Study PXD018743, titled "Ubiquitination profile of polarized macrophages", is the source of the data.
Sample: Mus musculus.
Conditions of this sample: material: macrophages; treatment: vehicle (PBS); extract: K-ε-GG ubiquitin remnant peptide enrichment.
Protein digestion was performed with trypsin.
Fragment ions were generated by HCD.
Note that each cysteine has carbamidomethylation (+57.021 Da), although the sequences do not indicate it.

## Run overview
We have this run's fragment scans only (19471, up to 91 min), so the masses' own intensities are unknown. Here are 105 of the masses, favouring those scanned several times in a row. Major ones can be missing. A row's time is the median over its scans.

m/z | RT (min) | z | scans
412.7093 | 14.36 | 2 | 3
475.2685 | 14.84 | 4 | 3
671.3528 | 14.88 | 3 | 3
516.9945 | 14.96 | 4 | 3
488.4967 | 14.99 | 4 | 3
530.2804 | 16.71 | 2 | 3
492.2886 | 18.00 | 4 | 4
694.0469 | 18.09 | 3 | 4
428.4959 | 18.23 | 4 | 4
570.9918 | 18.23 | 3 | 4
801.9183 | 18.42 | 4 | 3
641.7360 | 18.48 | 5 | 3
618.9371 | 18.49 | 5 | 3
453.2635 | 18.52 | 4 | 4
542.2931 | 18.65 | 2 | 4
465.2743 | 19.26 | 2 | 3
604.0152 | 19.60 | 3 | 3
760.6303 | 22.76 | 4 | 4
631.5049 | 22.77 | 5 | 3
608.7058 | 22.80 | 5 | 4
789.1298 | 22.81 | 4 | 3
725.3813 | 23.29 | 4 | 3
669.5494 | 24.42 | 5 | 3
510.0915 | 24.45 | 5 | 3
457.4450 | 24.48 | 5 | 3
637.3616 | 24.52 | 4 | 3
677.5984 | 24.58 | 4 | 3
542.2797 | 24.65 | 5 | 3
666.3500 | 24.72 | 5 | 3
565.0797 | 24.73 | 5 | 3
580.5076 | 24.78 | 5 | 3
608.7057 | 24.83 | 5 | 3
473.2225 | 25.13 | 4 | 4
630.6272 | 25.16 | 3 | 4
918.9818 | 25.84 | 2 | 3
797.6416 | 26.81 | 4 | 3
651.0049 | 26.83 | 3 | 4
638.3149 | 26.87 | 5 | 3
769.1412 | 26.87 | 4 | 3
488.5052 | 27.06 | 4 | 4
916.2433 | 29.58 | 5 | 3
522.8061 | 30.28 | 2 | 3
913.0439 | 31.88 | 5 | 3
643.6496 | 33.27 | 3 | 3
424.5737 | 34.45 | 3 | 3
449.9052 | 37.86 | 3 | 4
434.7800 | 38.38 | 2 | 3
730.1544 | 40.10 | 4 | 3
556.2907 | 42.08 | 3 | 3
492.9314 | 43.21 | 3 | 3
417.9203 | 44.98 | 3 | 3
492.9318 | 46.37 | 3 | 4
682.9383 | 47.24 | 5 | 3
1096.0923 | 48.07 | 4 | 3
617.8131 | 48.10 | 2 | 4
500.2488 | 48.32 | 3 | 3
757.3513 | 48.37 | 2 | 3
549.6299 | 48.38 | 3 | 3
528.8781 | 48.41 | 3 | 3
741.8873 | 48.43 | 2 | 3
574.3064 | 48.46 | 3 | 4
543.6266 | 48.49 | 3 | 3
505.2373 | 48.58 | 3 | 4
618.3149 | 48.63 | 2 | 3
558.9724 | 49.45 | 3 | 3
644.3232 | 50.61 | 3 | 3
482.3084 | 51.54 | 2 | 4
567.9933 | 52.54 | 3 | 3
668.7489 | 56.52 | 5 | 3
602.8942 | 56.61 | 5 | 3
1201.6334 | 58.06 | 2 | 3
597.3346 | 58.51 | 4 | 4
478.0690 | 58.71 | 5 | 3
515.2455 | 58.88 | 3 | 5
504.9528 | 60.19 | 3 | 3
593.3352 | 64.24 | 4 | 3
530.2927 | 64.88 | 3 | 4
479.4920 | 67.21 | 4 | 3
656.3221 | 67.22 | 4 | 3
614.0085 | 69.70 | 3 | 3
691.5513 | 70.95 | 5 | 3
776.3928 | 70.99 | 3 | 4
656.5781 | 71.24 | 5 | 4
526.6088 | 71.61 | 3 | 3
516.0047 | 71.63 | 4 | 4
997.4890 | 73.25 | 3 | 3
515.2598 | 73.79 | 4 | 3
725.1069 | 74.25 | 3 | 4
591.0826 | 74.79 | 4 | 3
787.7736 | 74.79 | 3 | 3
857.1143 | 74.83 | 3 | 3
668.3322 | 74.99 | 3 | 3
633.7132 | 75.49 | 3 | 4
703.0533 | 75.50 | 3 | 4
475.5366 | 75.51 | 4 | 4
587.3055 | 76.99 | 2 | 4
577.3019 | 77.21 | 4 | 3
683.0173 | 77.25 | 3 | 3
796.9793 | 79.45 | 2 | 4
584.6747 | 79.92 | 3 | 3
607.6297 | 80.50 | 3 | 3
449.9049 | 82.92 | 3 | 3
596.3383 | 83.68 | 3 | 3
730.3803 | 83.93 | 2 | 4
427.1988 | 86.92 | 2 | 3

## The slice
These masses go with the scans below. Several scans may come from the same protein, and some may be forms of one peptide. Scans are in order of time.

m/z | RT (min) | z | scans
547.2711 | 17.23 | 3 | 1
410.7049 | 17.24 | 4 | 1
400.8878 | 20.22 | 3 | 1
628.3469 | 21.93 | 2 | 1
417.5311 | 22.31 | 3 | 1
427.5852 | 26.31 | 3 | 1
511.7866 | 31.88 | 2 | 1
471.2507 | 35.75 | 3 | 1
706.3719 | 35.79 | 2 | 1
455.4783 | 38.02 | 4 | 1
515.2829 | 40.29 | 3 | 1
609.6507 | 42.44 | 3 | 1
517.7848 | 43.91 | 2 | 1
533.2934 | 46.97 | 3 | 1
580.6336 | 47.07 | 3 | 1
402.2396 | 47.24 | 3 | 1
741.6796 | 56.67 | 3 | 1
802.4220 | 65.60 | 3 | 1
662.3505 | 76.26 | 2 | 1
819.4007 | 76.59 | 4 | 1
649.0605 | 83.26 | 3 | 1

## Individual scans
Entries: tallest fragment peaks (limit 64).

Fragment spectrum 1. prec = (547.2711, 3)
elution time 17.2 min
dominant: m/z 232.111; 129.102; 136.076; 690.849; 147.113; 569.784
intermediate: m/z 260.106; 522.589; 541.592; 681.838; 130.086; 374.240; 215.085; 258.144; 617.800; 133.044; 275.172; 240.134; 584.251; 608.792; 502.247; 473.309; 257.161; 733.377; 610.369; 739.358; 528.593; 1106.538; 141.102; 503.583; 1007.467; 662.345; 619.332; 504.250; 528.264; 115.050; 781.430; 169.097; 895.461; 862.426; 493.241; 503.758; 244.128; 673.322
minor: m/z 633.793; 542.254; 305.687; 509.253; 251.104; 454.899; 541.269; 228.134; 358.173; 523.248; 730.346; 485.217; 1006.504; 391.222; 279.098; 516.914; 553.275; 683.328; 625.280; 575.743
Proposed peptides:
1. CVK[GG]DQNGNHVVQK: 0.99
Ions assigned: 232.111 (a(2)), 129.102 (y(1)-H2O), 690.849 (y(11)^2), 147.113 (y(1)), 569.784 (y(10)^2), 260.106 (b(2)), 541.592 (precursor-NH3^3), 681.838 (y(11)-H2O^2), 130.086 (y(1)-NH3), 374.240 (y(3)), 258.144 (y(2)-NH3), 133.044 (a(1)), 275.172 (y(2)), 584.251 (b(9)^2), 502.247 (b(3)), 473.309 (y(4)), 257.161 (y(2)-H2O), 610.369 (y(5)), 781.430 (y(7)), 503.758 (y(9)-NH3^2), 633.793 (b(10)^2), 305.687 (y(5)^2), 541.269 (precursor-H2O^3), 228.134 (internal VQ), 358.173 (internal K[GG]D), 485.217 (b(3)-NH3), 1006.504 (y(9)-NH3), 391.222 (y(7)^2), 683.328 (b(11)^2), 625.280 (b(10)-NH3^2), 575.743 (b(9)-NH3^2)

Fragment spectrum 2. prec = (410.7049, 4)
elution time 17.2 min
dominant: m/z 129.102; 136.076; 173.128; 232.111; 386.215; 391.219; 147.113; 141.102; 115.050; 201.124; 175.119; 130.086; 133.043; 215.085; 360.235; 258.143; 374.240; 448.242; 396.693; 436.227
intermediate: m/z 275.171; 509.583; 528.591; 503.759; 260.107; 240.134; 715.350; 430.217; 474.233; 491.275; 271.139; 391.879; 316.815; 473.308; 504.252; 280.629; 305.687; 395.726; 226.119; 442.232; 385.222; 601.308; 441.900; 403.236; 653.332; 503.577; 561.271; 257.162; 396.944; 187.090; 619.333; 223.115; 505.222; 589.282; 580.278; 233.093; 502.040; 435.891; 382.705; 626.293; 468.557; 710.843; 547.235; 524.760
The same neutral mass as scan 1, in a different charge state and at about the same time. Shared peaks include scan 1's b(2), y(1), y(2), y(3), y(4), y(5)^2 and y(7)^2.
Proposed peptides:
1. CVK[GG]DQNGNHVVQK: 0.99
Ions assigned: 129.102 (y(1)-H2O), 232.111 (a(2)), 391.219 (y(7)^2), 147.113 (y(1)), 130.086 (y(1)-NH3), 133.043 (a(1)), 258.143 (y(2)-NH3), 374.240 (y(3)), 448.242 (y(8)^2), 275.171 (y(2)), 503.759 (y(9)-NH3^2), 260.107 (b(2)), 473.308 (y(4)), 305.687 (y(5)^2), 561.271 (y(10)-NH3^2), 257.162 (y(2)-H2O), 382.705 (y(7)-NH3^2)

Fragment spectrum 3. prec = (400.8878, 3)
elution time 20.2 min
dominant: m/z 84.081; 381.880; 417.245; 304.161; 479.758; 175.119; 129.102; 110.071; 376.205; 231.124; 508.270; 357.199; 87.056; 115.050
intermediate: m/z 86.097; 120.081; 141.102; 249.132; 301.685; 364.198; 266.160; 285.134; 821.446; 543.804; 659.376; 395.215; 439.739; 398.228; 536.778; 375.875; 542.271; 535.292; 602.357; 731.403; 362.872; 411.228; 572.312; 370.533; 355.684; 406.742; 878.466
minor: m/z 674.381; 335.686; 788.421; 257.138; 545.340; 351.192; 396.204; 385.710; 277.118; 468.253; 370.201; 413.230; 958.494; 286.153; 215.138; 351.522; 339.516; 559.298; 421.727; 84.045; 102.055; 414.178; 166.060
Proposed peptides:
1. KHFEK[GG]LER: 0.99
Ions assigned: 84.081 (immonium K-NH3), 417.245 (y(3)), 304.161 (y(2)), 175.119 (y(1)), 110.071 (immonium H), 86.097 (immonium L/I), 120.081 (immonium F), 249.132 (b(2)-NH3), 266.160 (b(2)), 659.376 (y(4)), 395.215 (precursor-NH3^3), 536.778 (y(7)^2), 542.271 (b(4)), 788.421 (y(5)), 396.204 (b(3)-NH3), 385.710 (y(5)-H2O^2), 468.253 (y(6)^2), 413.230 (b(3)), 286.153 (y(2)-H2O), 84.045 (immonium E-H2O), 102.055 (immonium E), 414.178 (internal HFE)

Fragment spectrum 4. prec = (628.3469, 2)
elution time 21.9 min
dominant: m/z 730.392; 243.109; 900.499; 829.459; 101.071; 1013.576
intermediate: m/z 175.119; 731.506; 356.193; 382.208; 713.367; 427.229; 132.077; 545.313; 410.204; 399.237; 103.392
Proposed peptides:
1. GGQLAVGQK[GG]QR: 0.99
Ions assigned: 730.392 (y(5)), 243.109 (b(3)), 900.499 (y(7)), 829.459 (y(6)), 101.071 (immonium Q), 1013.576 (y(8)), 175.119 (y(1)), 356.193 (b(4)), 713.367 (y(5)-NH3), 427.229 (b(5)), 545.313 (y(3)), 410.204 (b(5)-NH3), 399.237 (a(5))

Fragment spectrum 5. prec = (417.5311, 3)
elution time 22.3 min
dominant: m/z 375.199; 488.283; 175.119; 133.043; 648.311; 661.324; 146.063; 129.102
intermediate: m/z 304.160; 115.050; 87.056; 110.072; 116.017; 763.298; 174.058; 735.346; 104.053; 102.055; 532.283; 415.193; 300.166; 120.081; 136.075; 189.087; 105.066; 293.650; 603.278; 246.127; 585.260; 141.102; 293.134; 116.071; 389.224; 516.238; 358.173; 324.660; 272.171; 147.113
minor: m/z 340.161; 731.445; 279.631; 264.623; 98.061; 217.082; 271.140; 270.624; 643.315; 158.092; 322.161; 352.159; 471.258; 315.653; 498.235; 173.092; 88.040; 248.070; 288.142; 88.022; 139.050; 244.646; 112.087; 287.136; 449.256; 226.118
Proposed peptides:
1. GK[GG]DTSCLAER: 0.99
Ions assigned: 375.199 (y(3)), 488.283 (y(4)), 175.119 (y(1)), 133.043 (immonium C(cam)), 648.311 (y(5)), 304.160 (y(2)), 763.298 (b(6)), 735.346 (y(6)), 102.055 (immonium E), 415.193 (b(3)), 300.166 (b(2)), 189.087 (internal TS), 603.278 (b(5)), 585.260 (b(5)-H2O), 293.134 (b(5)-H2O^2), 516.238 (b(4)), 358.173 (y(3)-NH3), 324.660 (y(5)^2), 272.171 (a(2)), 217.082 (internal DT), 158.092 (y(1)-NH3), 471.258 (y(4)-NH3), 315.653 (y(5)-H2O^2), 498.235 (b(4)-H2O), 88.040 (immonium D), 248.070 (internal SC), 244.646 (y(4)^2), 112.087 (immonium R-NH3), 287.136 (y(2)-NH3)

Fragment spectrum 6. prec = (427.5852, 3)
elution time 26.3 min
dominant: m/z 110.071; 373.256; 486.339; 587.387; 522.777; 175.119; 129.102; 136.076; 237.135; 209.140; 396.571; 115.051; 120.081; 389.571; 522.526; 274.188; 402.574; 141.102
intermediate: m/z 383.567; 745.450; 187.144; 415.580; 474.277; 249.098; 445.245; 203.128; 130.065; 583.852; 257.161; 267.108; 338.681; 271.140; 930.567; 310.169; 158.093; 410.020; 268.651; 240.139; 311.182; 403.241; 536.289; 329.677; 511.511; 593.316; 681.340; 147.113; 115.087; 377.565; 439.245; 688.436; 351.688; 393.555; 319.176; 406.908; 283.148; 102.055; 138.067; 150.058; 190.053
Proposed peptides:
1. HVGK[GG]GTTLVVR: 0.99
Ions assigned: 110.071 (immonium H), 373.256 (y(3)), 486.339 (y(4)), 587.387 (y(5)), 175.119 (y(1)), 237.135 (b(2)), 209.140 (a(2)), 274.188 (y(2)), 745.450 (y(7)), 257.161 (y(2)-NH3), 338.681 (b(6)-H2O^2), 158.093 (y(1)-NH3), 268.651 (b(4)^2), 536.289 (b(4)), 593.316 (b(5)), 688.436 (y(6))

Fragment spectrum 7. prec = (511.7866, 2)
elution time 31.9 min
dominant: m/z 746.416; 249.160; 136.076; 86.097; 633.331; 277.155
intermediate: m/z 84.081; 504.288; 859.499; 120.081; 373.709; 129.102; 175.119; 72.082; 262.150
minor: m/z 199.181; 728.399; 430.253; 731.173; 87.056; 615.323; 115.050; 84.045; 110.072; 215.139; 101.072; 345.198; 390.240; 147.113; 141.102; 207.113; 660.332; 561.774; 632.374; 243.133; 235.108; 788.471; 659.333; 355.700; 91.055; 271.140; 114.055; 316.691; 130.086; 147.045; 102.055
Proposed peptides:
1. YLLEK[GG]SR: 0.98
Ions assigned: 746.416 (y(5)), 249.160 (a(2)), 136.076 (immonium Y), 86.097 (immonium L/I), 633.331 (y(4)), 277.155 (b(2)), 504.288 (y(3)), 859.499 (y(6)), 373.709 (y(5)^2), 175.119 (y(1)), 262.150 (y(2)), 728.399 (y(5)-H2O), 430.253 (y(6)^2), 615.323 (y(4)-H2O), 84.045 (immonium E-H2O), 215.139 (internal LE-CO), 390.240 (b(3)), 243.133 (internal LE), 102.055 (immonium E)

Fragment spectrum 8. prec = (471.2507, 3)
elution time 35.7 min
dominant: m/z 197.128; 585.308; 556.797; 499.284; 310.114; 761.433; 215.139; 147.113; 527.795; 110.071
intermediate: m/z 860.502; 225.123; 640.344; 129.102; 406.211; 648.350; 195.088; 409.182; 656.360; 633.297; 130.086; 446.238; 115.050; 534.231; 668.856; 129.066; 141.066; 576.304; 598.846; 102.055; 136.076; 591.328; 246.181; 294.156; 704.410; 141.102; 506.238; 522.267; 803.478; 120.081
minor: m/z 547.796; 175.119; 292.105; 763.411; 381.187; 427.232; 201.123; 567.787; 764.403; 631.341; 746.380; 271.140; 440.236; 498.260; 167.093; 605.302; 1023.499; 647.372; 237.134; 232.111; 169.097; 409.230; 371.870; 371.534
Proposed peptides:
1. ELDGHVLK[GG]CVK: 0.99
Ions assigned: 585.308 (y(9)^2), 499.284 (y(7)^2), 310.114 (internal DGH), 761.433 (y(5)), 215.139 (a(2)), 147.113 (y(1)), 527.795 (y(8)^2), 110.071 (immonium H), 860.502 (y(6)), 225.123 (b(2)-H2O), 129.102 (y(1)-H2O), 406.211 (y(3)), 648.350 (y(4)), 195.088 (internal GH), 409.182 (internal DGHV), 633.297 (b(6)-H2O), 130.086 (y(1)-NH3), 534.231 (b(5)-H2O), 576.304 (y(9)-H2O^2), 102.055 (a(1)), 246.181 (y(2)), 294.156 (internal GHV), 746.380 (b(7)-H2O), 167.093 (internal GH-CO), 237.134 (internal HV)

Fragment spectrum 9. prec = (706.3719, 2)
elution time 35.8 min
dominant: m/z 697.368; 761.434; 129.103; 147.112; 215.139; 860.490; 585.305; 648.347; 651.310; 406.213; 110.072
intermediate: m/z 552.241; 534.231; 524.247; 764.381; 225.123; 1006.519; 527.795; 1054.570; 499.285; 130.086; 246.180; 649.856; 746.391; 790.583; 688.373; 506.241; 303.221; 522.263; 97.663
The same neutral mass as scan 8, at another charge and at about the same time. The peaks in common include that scan's y(2), y(3), y(4), y(5), y(6), y(7)^2, y(8)^2 and y(9)^2.
Proposed peptides:
1. ELDGHVLK[GG]CVK: 0.99
Ions assigned: 697.368 (precursor-H2O^2), 761.434 (y(5)), 129.103 (y(1)-H2O), 147.112 (y(1)), 215.139 (a(2)), 860.490 (y(6)), 585.305 (y(9)^2), 648.347 (y(4)), 651.310 (b(6)), 406.213 (y(3)), 110.072 (immonium H), 552.241 (b(5)), 534.231 (b(5)-H2O), 524.247 (a(5)), 764.381 (b(7)), 225.123 (b(2)-H2O), 1006.519 (b(8)), 527.795 (y(8)^2), 1054.570 (y(8)), 499.285 (y(7)^2), 130.086 (y(1)-NH3), 246.180 (y(2)), 746.391 (b(7)-H2O)

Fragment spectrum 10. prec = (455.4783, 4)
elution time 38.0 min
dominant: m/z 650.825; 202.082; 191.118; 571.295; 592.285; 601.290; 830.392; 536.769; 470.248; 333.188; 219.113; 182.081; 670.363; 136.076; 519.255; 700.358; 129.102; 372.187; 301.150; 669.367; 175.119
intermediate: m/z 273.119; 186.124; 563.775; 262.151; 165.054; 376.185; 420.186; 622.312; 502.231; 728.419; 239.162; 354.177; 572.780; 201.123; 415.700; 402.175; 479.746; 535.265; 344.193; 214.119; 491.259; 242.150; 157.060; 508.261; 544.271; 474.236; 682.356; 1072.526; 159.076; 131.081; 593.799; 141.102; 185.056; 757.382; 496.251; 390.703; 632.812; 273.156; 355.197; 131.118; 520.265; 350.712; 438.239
Proposed peptides:
1. FASNVVEK[GG]CVTHASR: 0.99
Ions assigned: 650.825 (y(10)^2), 202.082 (internal SN), 191.118 (a(2)), 571.295 (y(5)), 592.285 (y(9)-H2O^2), 601.290 (y(9)^2), 830.392 (y(7)), 536.769 (y(8)^2), 470.248 (y(4)), 333.188 (y(3)), 219.113 (b(2)), 670.363 (y(6)), 519.255 (b(5)), 700.358 (y(11)^2), 372.187 (internal EK[GG]), 301.150 (internal SNV), 175.119 (y(1)), 273.119 (internal ASN), 186.124 (internal NV-CO), 262.151 (y(2)), 420.186 (b(4)), 502.231 (b(5)-NH3), 354.177 (internal EK[GG]-H2O), 201.123 (internal VT), 415.700 (y(7)^2), 402.175 (b(4)-H2O), 344.193 (internal EK[GG]-CO), 214.119 (internal NV), 491.259 (a(5)), 1072.526 (y(8)), 159.076 (internal AS), 131.081 (internal AS-CO), 757.382 (y(12)^2)

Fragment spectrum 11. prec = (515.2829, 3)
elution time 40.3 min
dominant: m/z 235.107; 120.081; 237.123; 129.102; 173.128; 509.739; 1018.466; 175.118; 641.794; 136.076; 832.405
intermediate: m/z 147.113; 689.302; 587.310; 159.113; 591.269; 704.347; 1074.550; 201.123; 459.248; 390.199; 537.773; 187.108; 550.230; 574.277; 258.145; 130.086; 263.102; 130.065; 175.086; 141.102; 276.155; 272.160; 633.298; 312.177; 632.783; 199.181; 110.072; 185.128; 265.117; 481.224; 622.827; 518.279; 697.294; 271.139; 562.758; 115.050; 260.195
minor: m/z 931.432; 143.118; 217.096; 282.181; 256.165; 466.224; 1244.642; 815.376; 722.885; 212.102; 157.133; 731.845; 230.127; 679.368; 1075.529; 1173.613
Proposed peptides:
1. VSIAVK[GG]QADEIEK: 0.99
Ions assigned: 129.102 (y(1)-H2O), 832.405 (y(7)), 147.113 (y(1)), 587.310 (y(9)^2), 159.113 (a(2)), 704.347 (y(6)), 1074.550 (y(8)), 537.773 (y(8)^2), 187.108 (b(2)), 258.145 (y(2)-H2O), 130.086 (y(1)-NH3), 276.155 (y(2)), 272.160 (internal SIA), 633.298 (y(5)), 622.827 (y(10)^2), 518.279 (y(4)), 282.181 (b(3)-H2O), 1244.642 (y(10)), 815.376 (y(7)-NH3), 722.885 (y(12)^2), 679.368 (y(11)^2), 1173.613 (y(9))

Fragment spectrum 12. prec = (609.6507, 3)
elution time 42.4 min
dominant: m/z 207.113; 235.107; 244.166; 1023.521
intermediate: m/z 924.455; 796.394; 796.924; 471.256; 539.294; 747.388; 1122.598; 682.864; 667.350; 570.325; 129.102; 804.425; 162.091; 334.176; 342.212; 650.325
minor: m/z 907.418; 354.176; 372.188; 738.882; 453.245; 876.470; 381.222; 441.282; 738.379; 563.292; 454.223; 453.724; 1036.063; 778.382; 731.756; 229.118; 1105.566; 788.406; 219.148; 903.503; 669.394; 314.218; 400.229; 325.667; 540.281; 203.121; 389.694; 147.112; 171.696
Proposed peptides:
1. SFVEK[GG]VVQEQGTHPK: 0.99
Ions assigned: 207.113 (a(2)), 235.107 (b(2)), 244.166 (y(2)), 1023.521 (y(9)), 924.455 (y(8)), 796.394 (y(7)), 796.924 (y(13)^2), 471.256 (internal VEK[GG]), 539.294 (y(5)), 747.388 (y(12)^2), 1122.598 (y(10)), 682.864 (y(11)^2), 667.350 (y(6)), 570.325 (internal VEK[GG]V), 129.102 (y(1)-H2O), 804.425 (b(6)), 334.176 (b(3)), 342.212 (internal K[GG]V), 650.325 (y(6)-NH3), 907.418 (y(8)-NH3), 354.176 (internal EK[GG]-H2O), 372.188 (internal EK[GG]), 738.882 (y(12)-NH3^2), 453.245 (internal VEK[GG]-H2O), 381.222 (y(3)), 441.282 (internal K[GG]VV), 738.379 (y(12)-H2O^2), 454.223 (y(8)-H2O^2+i), 453.724 (y(8)-H2O^2), 778.382 (y(7)-H2O), 229.118 (internal VE), 1105.566 (y(10)-NH3), 788.406 (y(13)-NH3^2), 903.503 (b(7)), 314.218 (internal K[GG]V-CO), 325.667 (y(6)-NH3^2), 389.694 (y(7)-H2O^2), 147.112 (y(1))

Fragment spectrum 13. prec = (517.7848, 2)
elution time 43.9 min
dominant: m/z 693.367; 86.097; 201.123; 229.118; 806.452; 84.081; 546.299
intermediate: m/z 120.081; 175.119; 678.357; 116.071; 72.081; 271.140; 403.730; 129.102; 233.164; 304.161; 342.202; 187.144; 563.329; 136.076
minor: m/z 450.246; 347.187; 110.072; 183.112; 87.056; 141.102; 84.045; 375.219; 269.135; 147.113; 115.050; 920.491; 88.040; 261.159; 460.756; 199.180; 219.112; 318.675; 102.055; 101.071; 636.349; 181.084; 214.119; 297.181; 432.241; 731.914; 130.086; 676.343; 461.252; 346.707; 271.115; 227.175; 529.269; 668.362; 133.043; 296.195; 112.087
Proposed peptides:
1. DLIFK[GG]ER: 0.99
Ions assigned: 693.367 (y(4)), 86.097 (immonium L/I), 201.123 (a(2)), 229.118 (b(2)), 806.452 (y(5)), 546.299 (y(3)), 120.081 (immonium F), 175.119 (y(1)), 403.730 (y(5)^2), 233.164 (internal IF-CO), 304.161 (y(2)), 342.202 (b(3)), 347.187 (y(4)^2), 84.045 (immonium E-H2O), 88.040 (a(1)), 261.159 (internal IF), 199.180 (internal LI-CO), 102.055 (immonium E), 676.343 (y(4)-NH3), 227.175 (internal LI), 529.269 (y(3)-NH3), 112.087 (immonium R-NH3)

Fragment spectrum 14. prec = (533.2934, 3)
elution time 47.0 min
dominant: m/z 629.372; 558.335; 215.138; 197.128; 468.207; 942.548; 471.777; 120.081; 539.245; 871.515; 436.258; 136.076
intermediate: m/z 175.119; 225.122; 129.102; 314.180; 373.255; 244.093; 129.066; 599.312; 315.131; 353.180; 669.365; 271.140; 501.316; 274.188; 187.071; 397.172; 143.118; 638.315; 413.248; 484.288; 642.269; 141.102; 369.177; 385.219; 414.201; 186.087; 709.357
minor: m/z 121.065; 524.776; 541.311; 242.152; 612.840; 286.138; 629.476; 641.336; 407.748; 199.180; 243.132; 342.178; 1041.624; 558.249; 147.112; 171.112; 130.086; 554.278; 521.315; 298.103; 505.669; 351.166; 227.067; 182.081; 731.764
Proposed peptides:
1. EIQDAVAK[GG]AGQVVR: 0.99
Ions assigned: 629.372 (y(6)), 558.335 (y(5)), 215.138 (a(2)), 468.207 (b(4)-H2O), 942.548 (y(8)), 471.777 (y(8)^2), 539.245 (b(5)-H2O), 871.515 (y(7)), 436.258 (y(7)^2), 175.119 (y(1)), 225.122 (b(2)-H2O), 314.180 (internal AK[GG]), 373.255 (y(3)), 244.093 (internal QD), 129.066 (internal AG), 315.131 (internal QDA), 353.180 (b(3)-H2O), 669.365 (y(12)-H2O^2), 501.316 (y(4)), 274.188 (y(2)), 187.071 (internal DA), 143.118 (internal AV-CO), 638.315 (b(6)-H2O), 413.248 (internal VAK[GG]), 484.288 (y(4)-NH3), 385.219 (internal AK[GG]A), 414.201 (internal QDAV), 186.087 (internal GQ), 709.357 (b(7)-H2O), 541.311 (y(5)-NH3), 242.152 (internal IQ), 286.138 (internal DAV), 243.132 (b(2)), 1041.624 (y(9)), 171.112 (internal AV), 521.315 (y(9)^2)

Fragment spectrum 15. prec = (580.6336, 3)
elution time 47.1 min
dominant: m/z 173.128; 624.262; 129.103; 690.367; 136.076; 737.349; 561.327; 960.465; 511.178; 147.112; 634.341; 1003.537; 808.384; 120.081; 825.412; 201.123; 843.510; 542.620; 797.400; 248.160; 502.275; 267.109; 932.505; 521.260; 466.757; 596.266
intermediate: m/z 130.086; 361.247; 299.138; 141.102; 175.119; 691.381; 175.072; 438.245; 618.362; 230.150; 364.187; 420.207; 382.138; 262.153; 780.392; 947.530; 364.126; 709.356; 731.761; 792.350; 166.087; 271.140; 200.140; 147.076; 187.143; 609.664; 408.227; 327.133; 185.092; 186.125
Proposed peptides:
1. HEDELLAK[GG]EAELTK: 0.99
Ions assigned: 624.262 (b(5)), 129.103 (y(1)-H2O), 690.367 (y(6)), 737.349 (b(6)), 561.327 (y(5)), 511.178 (b(4)), 147.112 (y(1)), 1003.537 (y(8)), 808.384 (b(7)), 797.400 (b(13)^2), 248.160 (y(2)), 502.275 (y(8)^2), 267.109 (b(2)), 932.505 (y(7)), 466.757 (y(7)^2), 596.266 (a(5)), 130.086 (y(1)-NH3), 361.247 (y(3)), 230.150 (y(2)-H2O), 382.138 (b(3)), 780.392 (a(7)), 364.126 (b(3)-H2O), 709.356 (a(6))

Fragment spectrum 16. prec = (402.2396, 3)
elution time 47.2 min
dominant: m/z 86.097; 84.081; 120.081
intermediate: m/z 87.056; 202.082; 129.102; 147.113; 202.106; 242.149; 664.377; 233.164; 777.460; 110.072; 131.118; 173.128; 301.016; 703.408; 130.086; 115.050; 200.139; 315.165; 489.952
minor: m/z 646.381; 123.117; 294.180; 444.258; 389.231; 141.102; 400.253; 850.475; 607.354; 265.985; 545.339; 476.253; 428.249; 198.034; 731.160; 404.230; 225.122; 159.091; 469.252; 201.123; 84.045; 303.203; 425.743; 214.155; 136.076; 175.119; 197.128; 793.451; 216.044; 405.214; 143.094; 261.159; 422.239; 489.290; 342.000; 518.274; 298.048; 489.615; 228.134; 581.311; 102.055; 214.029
Proposed peptides:
1. ISNIIK[GG]QFK: 0.99
Ions assigned: 86.097 (immonium L/I), 84.081 (immonium K-NH3), 120.081 (immonium F), 87.056 (immonium N), 202.082 (internal SN), 129.102 (y(1)-H2O), 147.113 (y(1)), 664.377 (y(4)), 777.460 (y(5)), 173.128 (a(2)), 130.086 (y(1)-NH3), 200.139 (internal NI-CO), 315.165 (b(3)), 294.180 (y(2)), 389.231 (y(5)^2), 400.253 (a(4)), 428.249 (b(4)), 404.230 (y(3)-H2O), 201.123 (b(2)), 84.045 (immonium Q-NH3), 405.214 (y(3)-NH3), 422.239 (y(3)), 518.274 (internal K[GG]QF), 228.134 (internal NI)

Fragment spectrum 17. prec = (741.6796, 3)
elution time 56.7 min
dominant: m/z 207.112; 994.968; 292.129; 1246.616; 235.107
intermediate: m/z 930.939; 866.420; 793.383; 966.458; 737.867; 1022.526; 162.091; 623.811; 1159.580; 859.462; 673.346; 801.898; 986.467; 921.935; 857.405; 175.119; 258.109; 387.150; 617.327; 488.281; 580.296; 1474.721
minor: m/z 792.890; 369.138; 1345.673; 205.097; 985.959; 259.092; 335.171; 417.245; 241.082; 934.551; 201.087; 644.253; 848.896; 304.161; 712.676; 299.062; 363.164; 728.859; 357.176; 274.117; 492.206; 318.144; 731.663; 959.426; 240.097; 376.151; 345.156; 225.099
Proposed peptides:
1. SFGAEEQEVSHYK[GG]EALER: 0.99
Ions assigned: 207.112 (a(2)), 994.968 (y(16)^2), 292.129 (b(3)), 1246.616 (y(9)), 235.107 (b(2)), 930.939 (y(14)^2), 866.420 (y(13)^2), 793.383 (y(12)-NH3^2), 966.458 (y(15)^2), 737.867 (y(11)^2), 1022.526 (y(7)), 623.811 (y(9)^2), 1159.580 (y(8)), 859.462 (y(6)), 673.346 (y(10)^2), 801.898 (y(12)^2), 986.467 (y(16)-H2O^2+i), 921.935 (y(14)-H2O^2), 857.405 (y(13)-H2O^2), 175.119 (y(1)), 258.109 (internal EQ), 387.150 (internal EEQ), 617.327 (y(5)), 488.281 (y(4)), 580.296 (y(8)^2), 1474.721 (y(11)), 792.890 (y(12)-H2O^2), 369.138 (internal EEQ-H2O), 1345.673 (y(10)), 205.097 (internal FG), 985.959 (y(16)-H2O^2), 259.092 (internal EE), 335.171 (a(4)), 417.245 (y(3)), 241.082 (internal EE-H2O), 201.087 (internal AE), 304.161 (y(2)), 363.164 (b(4)), 728.859 (y(11)-H2O^2), 357.176 (internal QEV), 274.117 (b(3)-H2O), 492.206 (b(5)), 240.097 (internal EQ-H2O), 345.156 (b(4)-H2O), 225.099 (internal SH)

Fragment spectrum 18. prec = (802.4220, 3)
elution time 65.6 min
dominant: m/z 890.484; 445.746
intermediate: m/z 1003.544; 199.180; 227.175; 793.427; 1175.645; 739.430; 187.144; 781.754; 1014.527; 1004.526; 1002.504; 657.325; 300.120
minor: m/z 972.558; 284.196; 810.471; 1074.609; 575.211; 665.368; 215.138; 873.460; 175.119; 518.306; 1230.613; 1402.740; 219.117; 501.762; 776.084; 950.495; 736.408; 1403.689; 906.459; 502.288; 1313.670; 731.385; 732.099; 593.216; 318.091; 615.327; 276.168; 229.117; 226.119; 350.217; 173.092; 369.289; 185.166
Proposed peptides:
1. IIGLDQVAGM[Oxidation]SETALPGAFK[GG]TR: 0.99
Ions assigned: 890.484 (y(7)), 445.746 (y(7)^2), 199.180 (a(2)), 227.175 (b(2)), 793.427 (y(6)), 1175.645 (y(10)), 739.430 (b(7)), 1014.527 (b(10)), 284.196 (b(3)), 810.471 (b(8)), 1074.609 (y(9)), 665.368 (y(4)), 873.460 (y(7)-NH3), 175.119 (y(1)), 518.306 (y(3)), 1230.613 (b(12)), 736.408 (y(5)), 502.288 (y(8)^2), 615.327 (internal PGAFK[GG]), 276.168 (y(2)), 229.117 (internal LD), 226.119 (internal PGA), 173.092 (internal TA)

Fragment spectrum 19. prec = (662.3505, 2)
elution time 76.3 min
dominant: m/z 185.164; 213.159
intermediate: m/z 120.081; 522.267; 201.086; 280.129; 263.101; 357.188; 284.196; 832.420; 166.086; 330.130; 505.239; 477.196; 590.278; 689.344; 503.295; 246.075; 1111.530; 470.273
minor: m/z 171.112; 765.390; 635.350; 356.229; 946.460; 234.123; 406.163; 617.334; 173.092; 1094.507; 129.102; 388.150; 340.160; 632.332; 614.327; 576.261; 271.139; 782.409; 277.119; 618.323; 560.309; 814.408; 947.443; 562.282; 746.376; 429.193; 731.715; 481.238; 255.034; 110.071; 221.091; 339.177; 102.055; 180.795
Proposed peptides:
1. IVAEEFLK[GG]NF: 0.99
Ions assigned: 185.164 (a(2)), 213.159 (b(2)), 120.081 (immonium F), 522.267 (y(3)), 201.086 (internal AE), 280.129 (y(2)), 263.101 (y(2)-NH3), 357.188 (internal K[GG]N), 284.196 (b(3)), 166.086 (y(1)), 330.130 (internal AEE), 505.239 (y(3)-NH3), 477.196 (internal AEEF), 689.344 (b(6)), 503.295 (internal FLK[GG]), 1111.530 (y(8)), 470.273 (internal LK[GG]N), 171.112 (internal VA), 765.390 (y(5)-NH3), 635.350 (y(4)), 356.229 (internal LK[GG]), 617.334 (y(4)-H2O), 173.092 (internal AE-CO), 1094.507 (y(8)-NH3), 782.409 (y(5)), 277.119 (internal EF), 618.323 (y(4)-NH3), 429.193 (internal VAEE), 102.055 (immonium E)

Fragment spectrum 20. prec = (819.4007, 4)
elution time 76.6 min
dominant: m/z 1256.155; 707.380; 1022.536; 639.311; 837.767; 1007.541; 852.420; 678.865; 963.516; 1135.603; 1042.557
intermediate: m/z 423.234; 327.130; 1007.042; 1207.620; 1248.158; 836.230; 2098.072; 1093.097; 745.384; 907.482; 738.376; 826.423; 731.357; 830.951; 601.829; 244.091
Proposed peptides:
1. NTDQASM[Oxidation]PDNTAAQK[GG]VSHLLGINVTDFTR: 0.90
Ions assigned: 1256.155 (y(22)^2), 1022.536 (y(9)), 639.311 (y(5)), 837.767 (y(22)^3), 1007.541 (y(17)^2+i), 852.420 (y(7)), 1135.603 (y(10)), 1042.557 (y(18)^2), 423.234 (y(3)), 327.130 (internal PDN), 1007.042 (y(17)^2), 1207.620 (y(21)^2), 1093.097 (y(19)^2), 907.482 (y(15)^2), 738.376 (y(6)), 244.091 (internal DQ)

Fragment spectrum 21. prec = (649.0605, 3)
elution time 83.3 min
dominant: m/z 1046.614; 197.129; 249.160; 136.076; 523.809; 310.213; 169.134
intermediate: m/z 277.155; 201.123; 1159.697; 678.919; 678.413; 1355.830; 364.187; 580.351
Proposed peptides:
1. YISLLPVIPVTLHLNPR: 0.90
Ions assigned: 1046.614 (y(9)), 197.129 (internal PV), 249.160 (a(2)), 136.076 (immonium Y), 523.809 (y(9)^2), 310.213 (internal LPV), 169.134 (internal PV-CO), 277.155 (b(2)), 201.123 (internal IS), 1159.697 (y(10)), 678.919 (y(12)^2+i), 678.413 (y(12)^2), 1355.830 (y(12)), 364.187 (b(3)), 580.351 (y(10)^2)

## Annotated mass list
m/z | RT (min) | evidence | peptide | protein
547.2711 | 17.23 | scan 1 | CVK[GG]DQNGNHVVQK | Pum1 (or a close relative)
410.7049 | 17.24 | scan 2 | CVK[GG]DQNGNHVVQK | Pum1 (or a close relative)
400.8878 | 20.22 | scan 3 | KHFEK[GG]LER | Rraga (or a close relative)
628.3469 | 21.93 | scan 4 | GGQLAVGQK[GG]QR | Tap2
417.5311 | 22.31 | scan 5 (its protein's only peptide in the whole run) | GK[GG]DTSCLAER | Cnpy3 (rests on one peptide)
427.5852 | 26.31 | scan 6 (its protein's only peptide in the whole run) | HVGK[GG]GTTLVVR | Igsf6 (rests on one peptide)
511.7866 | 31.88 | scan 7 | YLLEK[GG]SR | Myh9 (or a close relative)
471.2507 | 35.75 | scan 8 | ELDGHVLK[GG]CVK | Pum1 (or a close relative)
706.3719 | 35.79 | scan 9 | ELDGHVLK[GG]CVK | Pum1 (or a close relative)
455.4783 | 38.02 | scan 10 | FASNVVEK[GG]CVTHASR | Pum1 (or a close relative)
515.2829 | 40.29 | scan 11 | VSIAVK[GG]QADEIEK | Arpc4
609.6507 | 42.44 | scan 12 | SFVEK[GG]VVQEQGTHPK | Myh9
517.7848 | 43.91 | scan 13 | DLIFK[GG]ER | Rraga (or a close relative)
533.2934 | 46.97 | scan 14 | EIQDAVAK[GG]AGQVVR | Tap2
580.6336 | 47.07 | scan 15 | HEDELLAK[GG]EAELTK | Myh9
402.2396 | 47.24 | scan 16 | ISNIIK[GG]QFK | Rraga (or a close relative)
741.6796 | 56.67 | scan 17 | SFGAEEQEVSHYK[GG]EALER | Tap2
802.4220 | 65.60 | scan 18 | IIGLDQVAGM[Oxidation]SETALPGAFK[GG]TR | Myh9
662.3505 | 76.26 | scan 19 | IVAEEFLK[GG]NF | Arpc4
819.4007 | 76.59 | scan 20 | NTDQASM[Oxidation]PDNTAAQK[GG]VSHLLGINVTDFTR | Myh9
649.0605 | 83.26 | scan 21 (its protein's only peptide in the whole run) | YISLLPVIPVTLHLNPR | Scap (rests on one peptide)

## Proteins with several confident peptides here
- Scans 1, 2, 8, 9 and 10: 3 peptides of Pumilio homolog 1 (Pum1, Q80U78). These scans cover residues 959-979 and 1080-1094 of its 1189 residues. Each could also come from a close relative.
- Scans 3, 13 and 16: 3 peptides of Ras-related GTP-binding protein A (Rraga, Q80X95). These scans cover residues 138-144, 231-239 and 295-302 of its 313 residues. Each could also come from a close relative.
- Scans 4, 14 and 17: 3 peptides of Antigen peptide transporter 2 (Tap2, P36371). These scans cover residues 319-332, 343-360 and 603-613 of its 702 residues.
- Scans 7, 12, 15, 18 and 20: 5 peptides of Myosin-9 (Myh9, Q8VDD5). These scans cover residues 257-263, 359-387, 541-555, 618-639 and 843-856 of its 1960 residues. 1 of the peptides could also come from a close relative.
- Scans 11 and 19: 2 peptides of Actin-related protein 2/3 complex subunit 4 (Arpc4, P59999). These scans cover residues 72-84 and 159-168 of its 168 residues.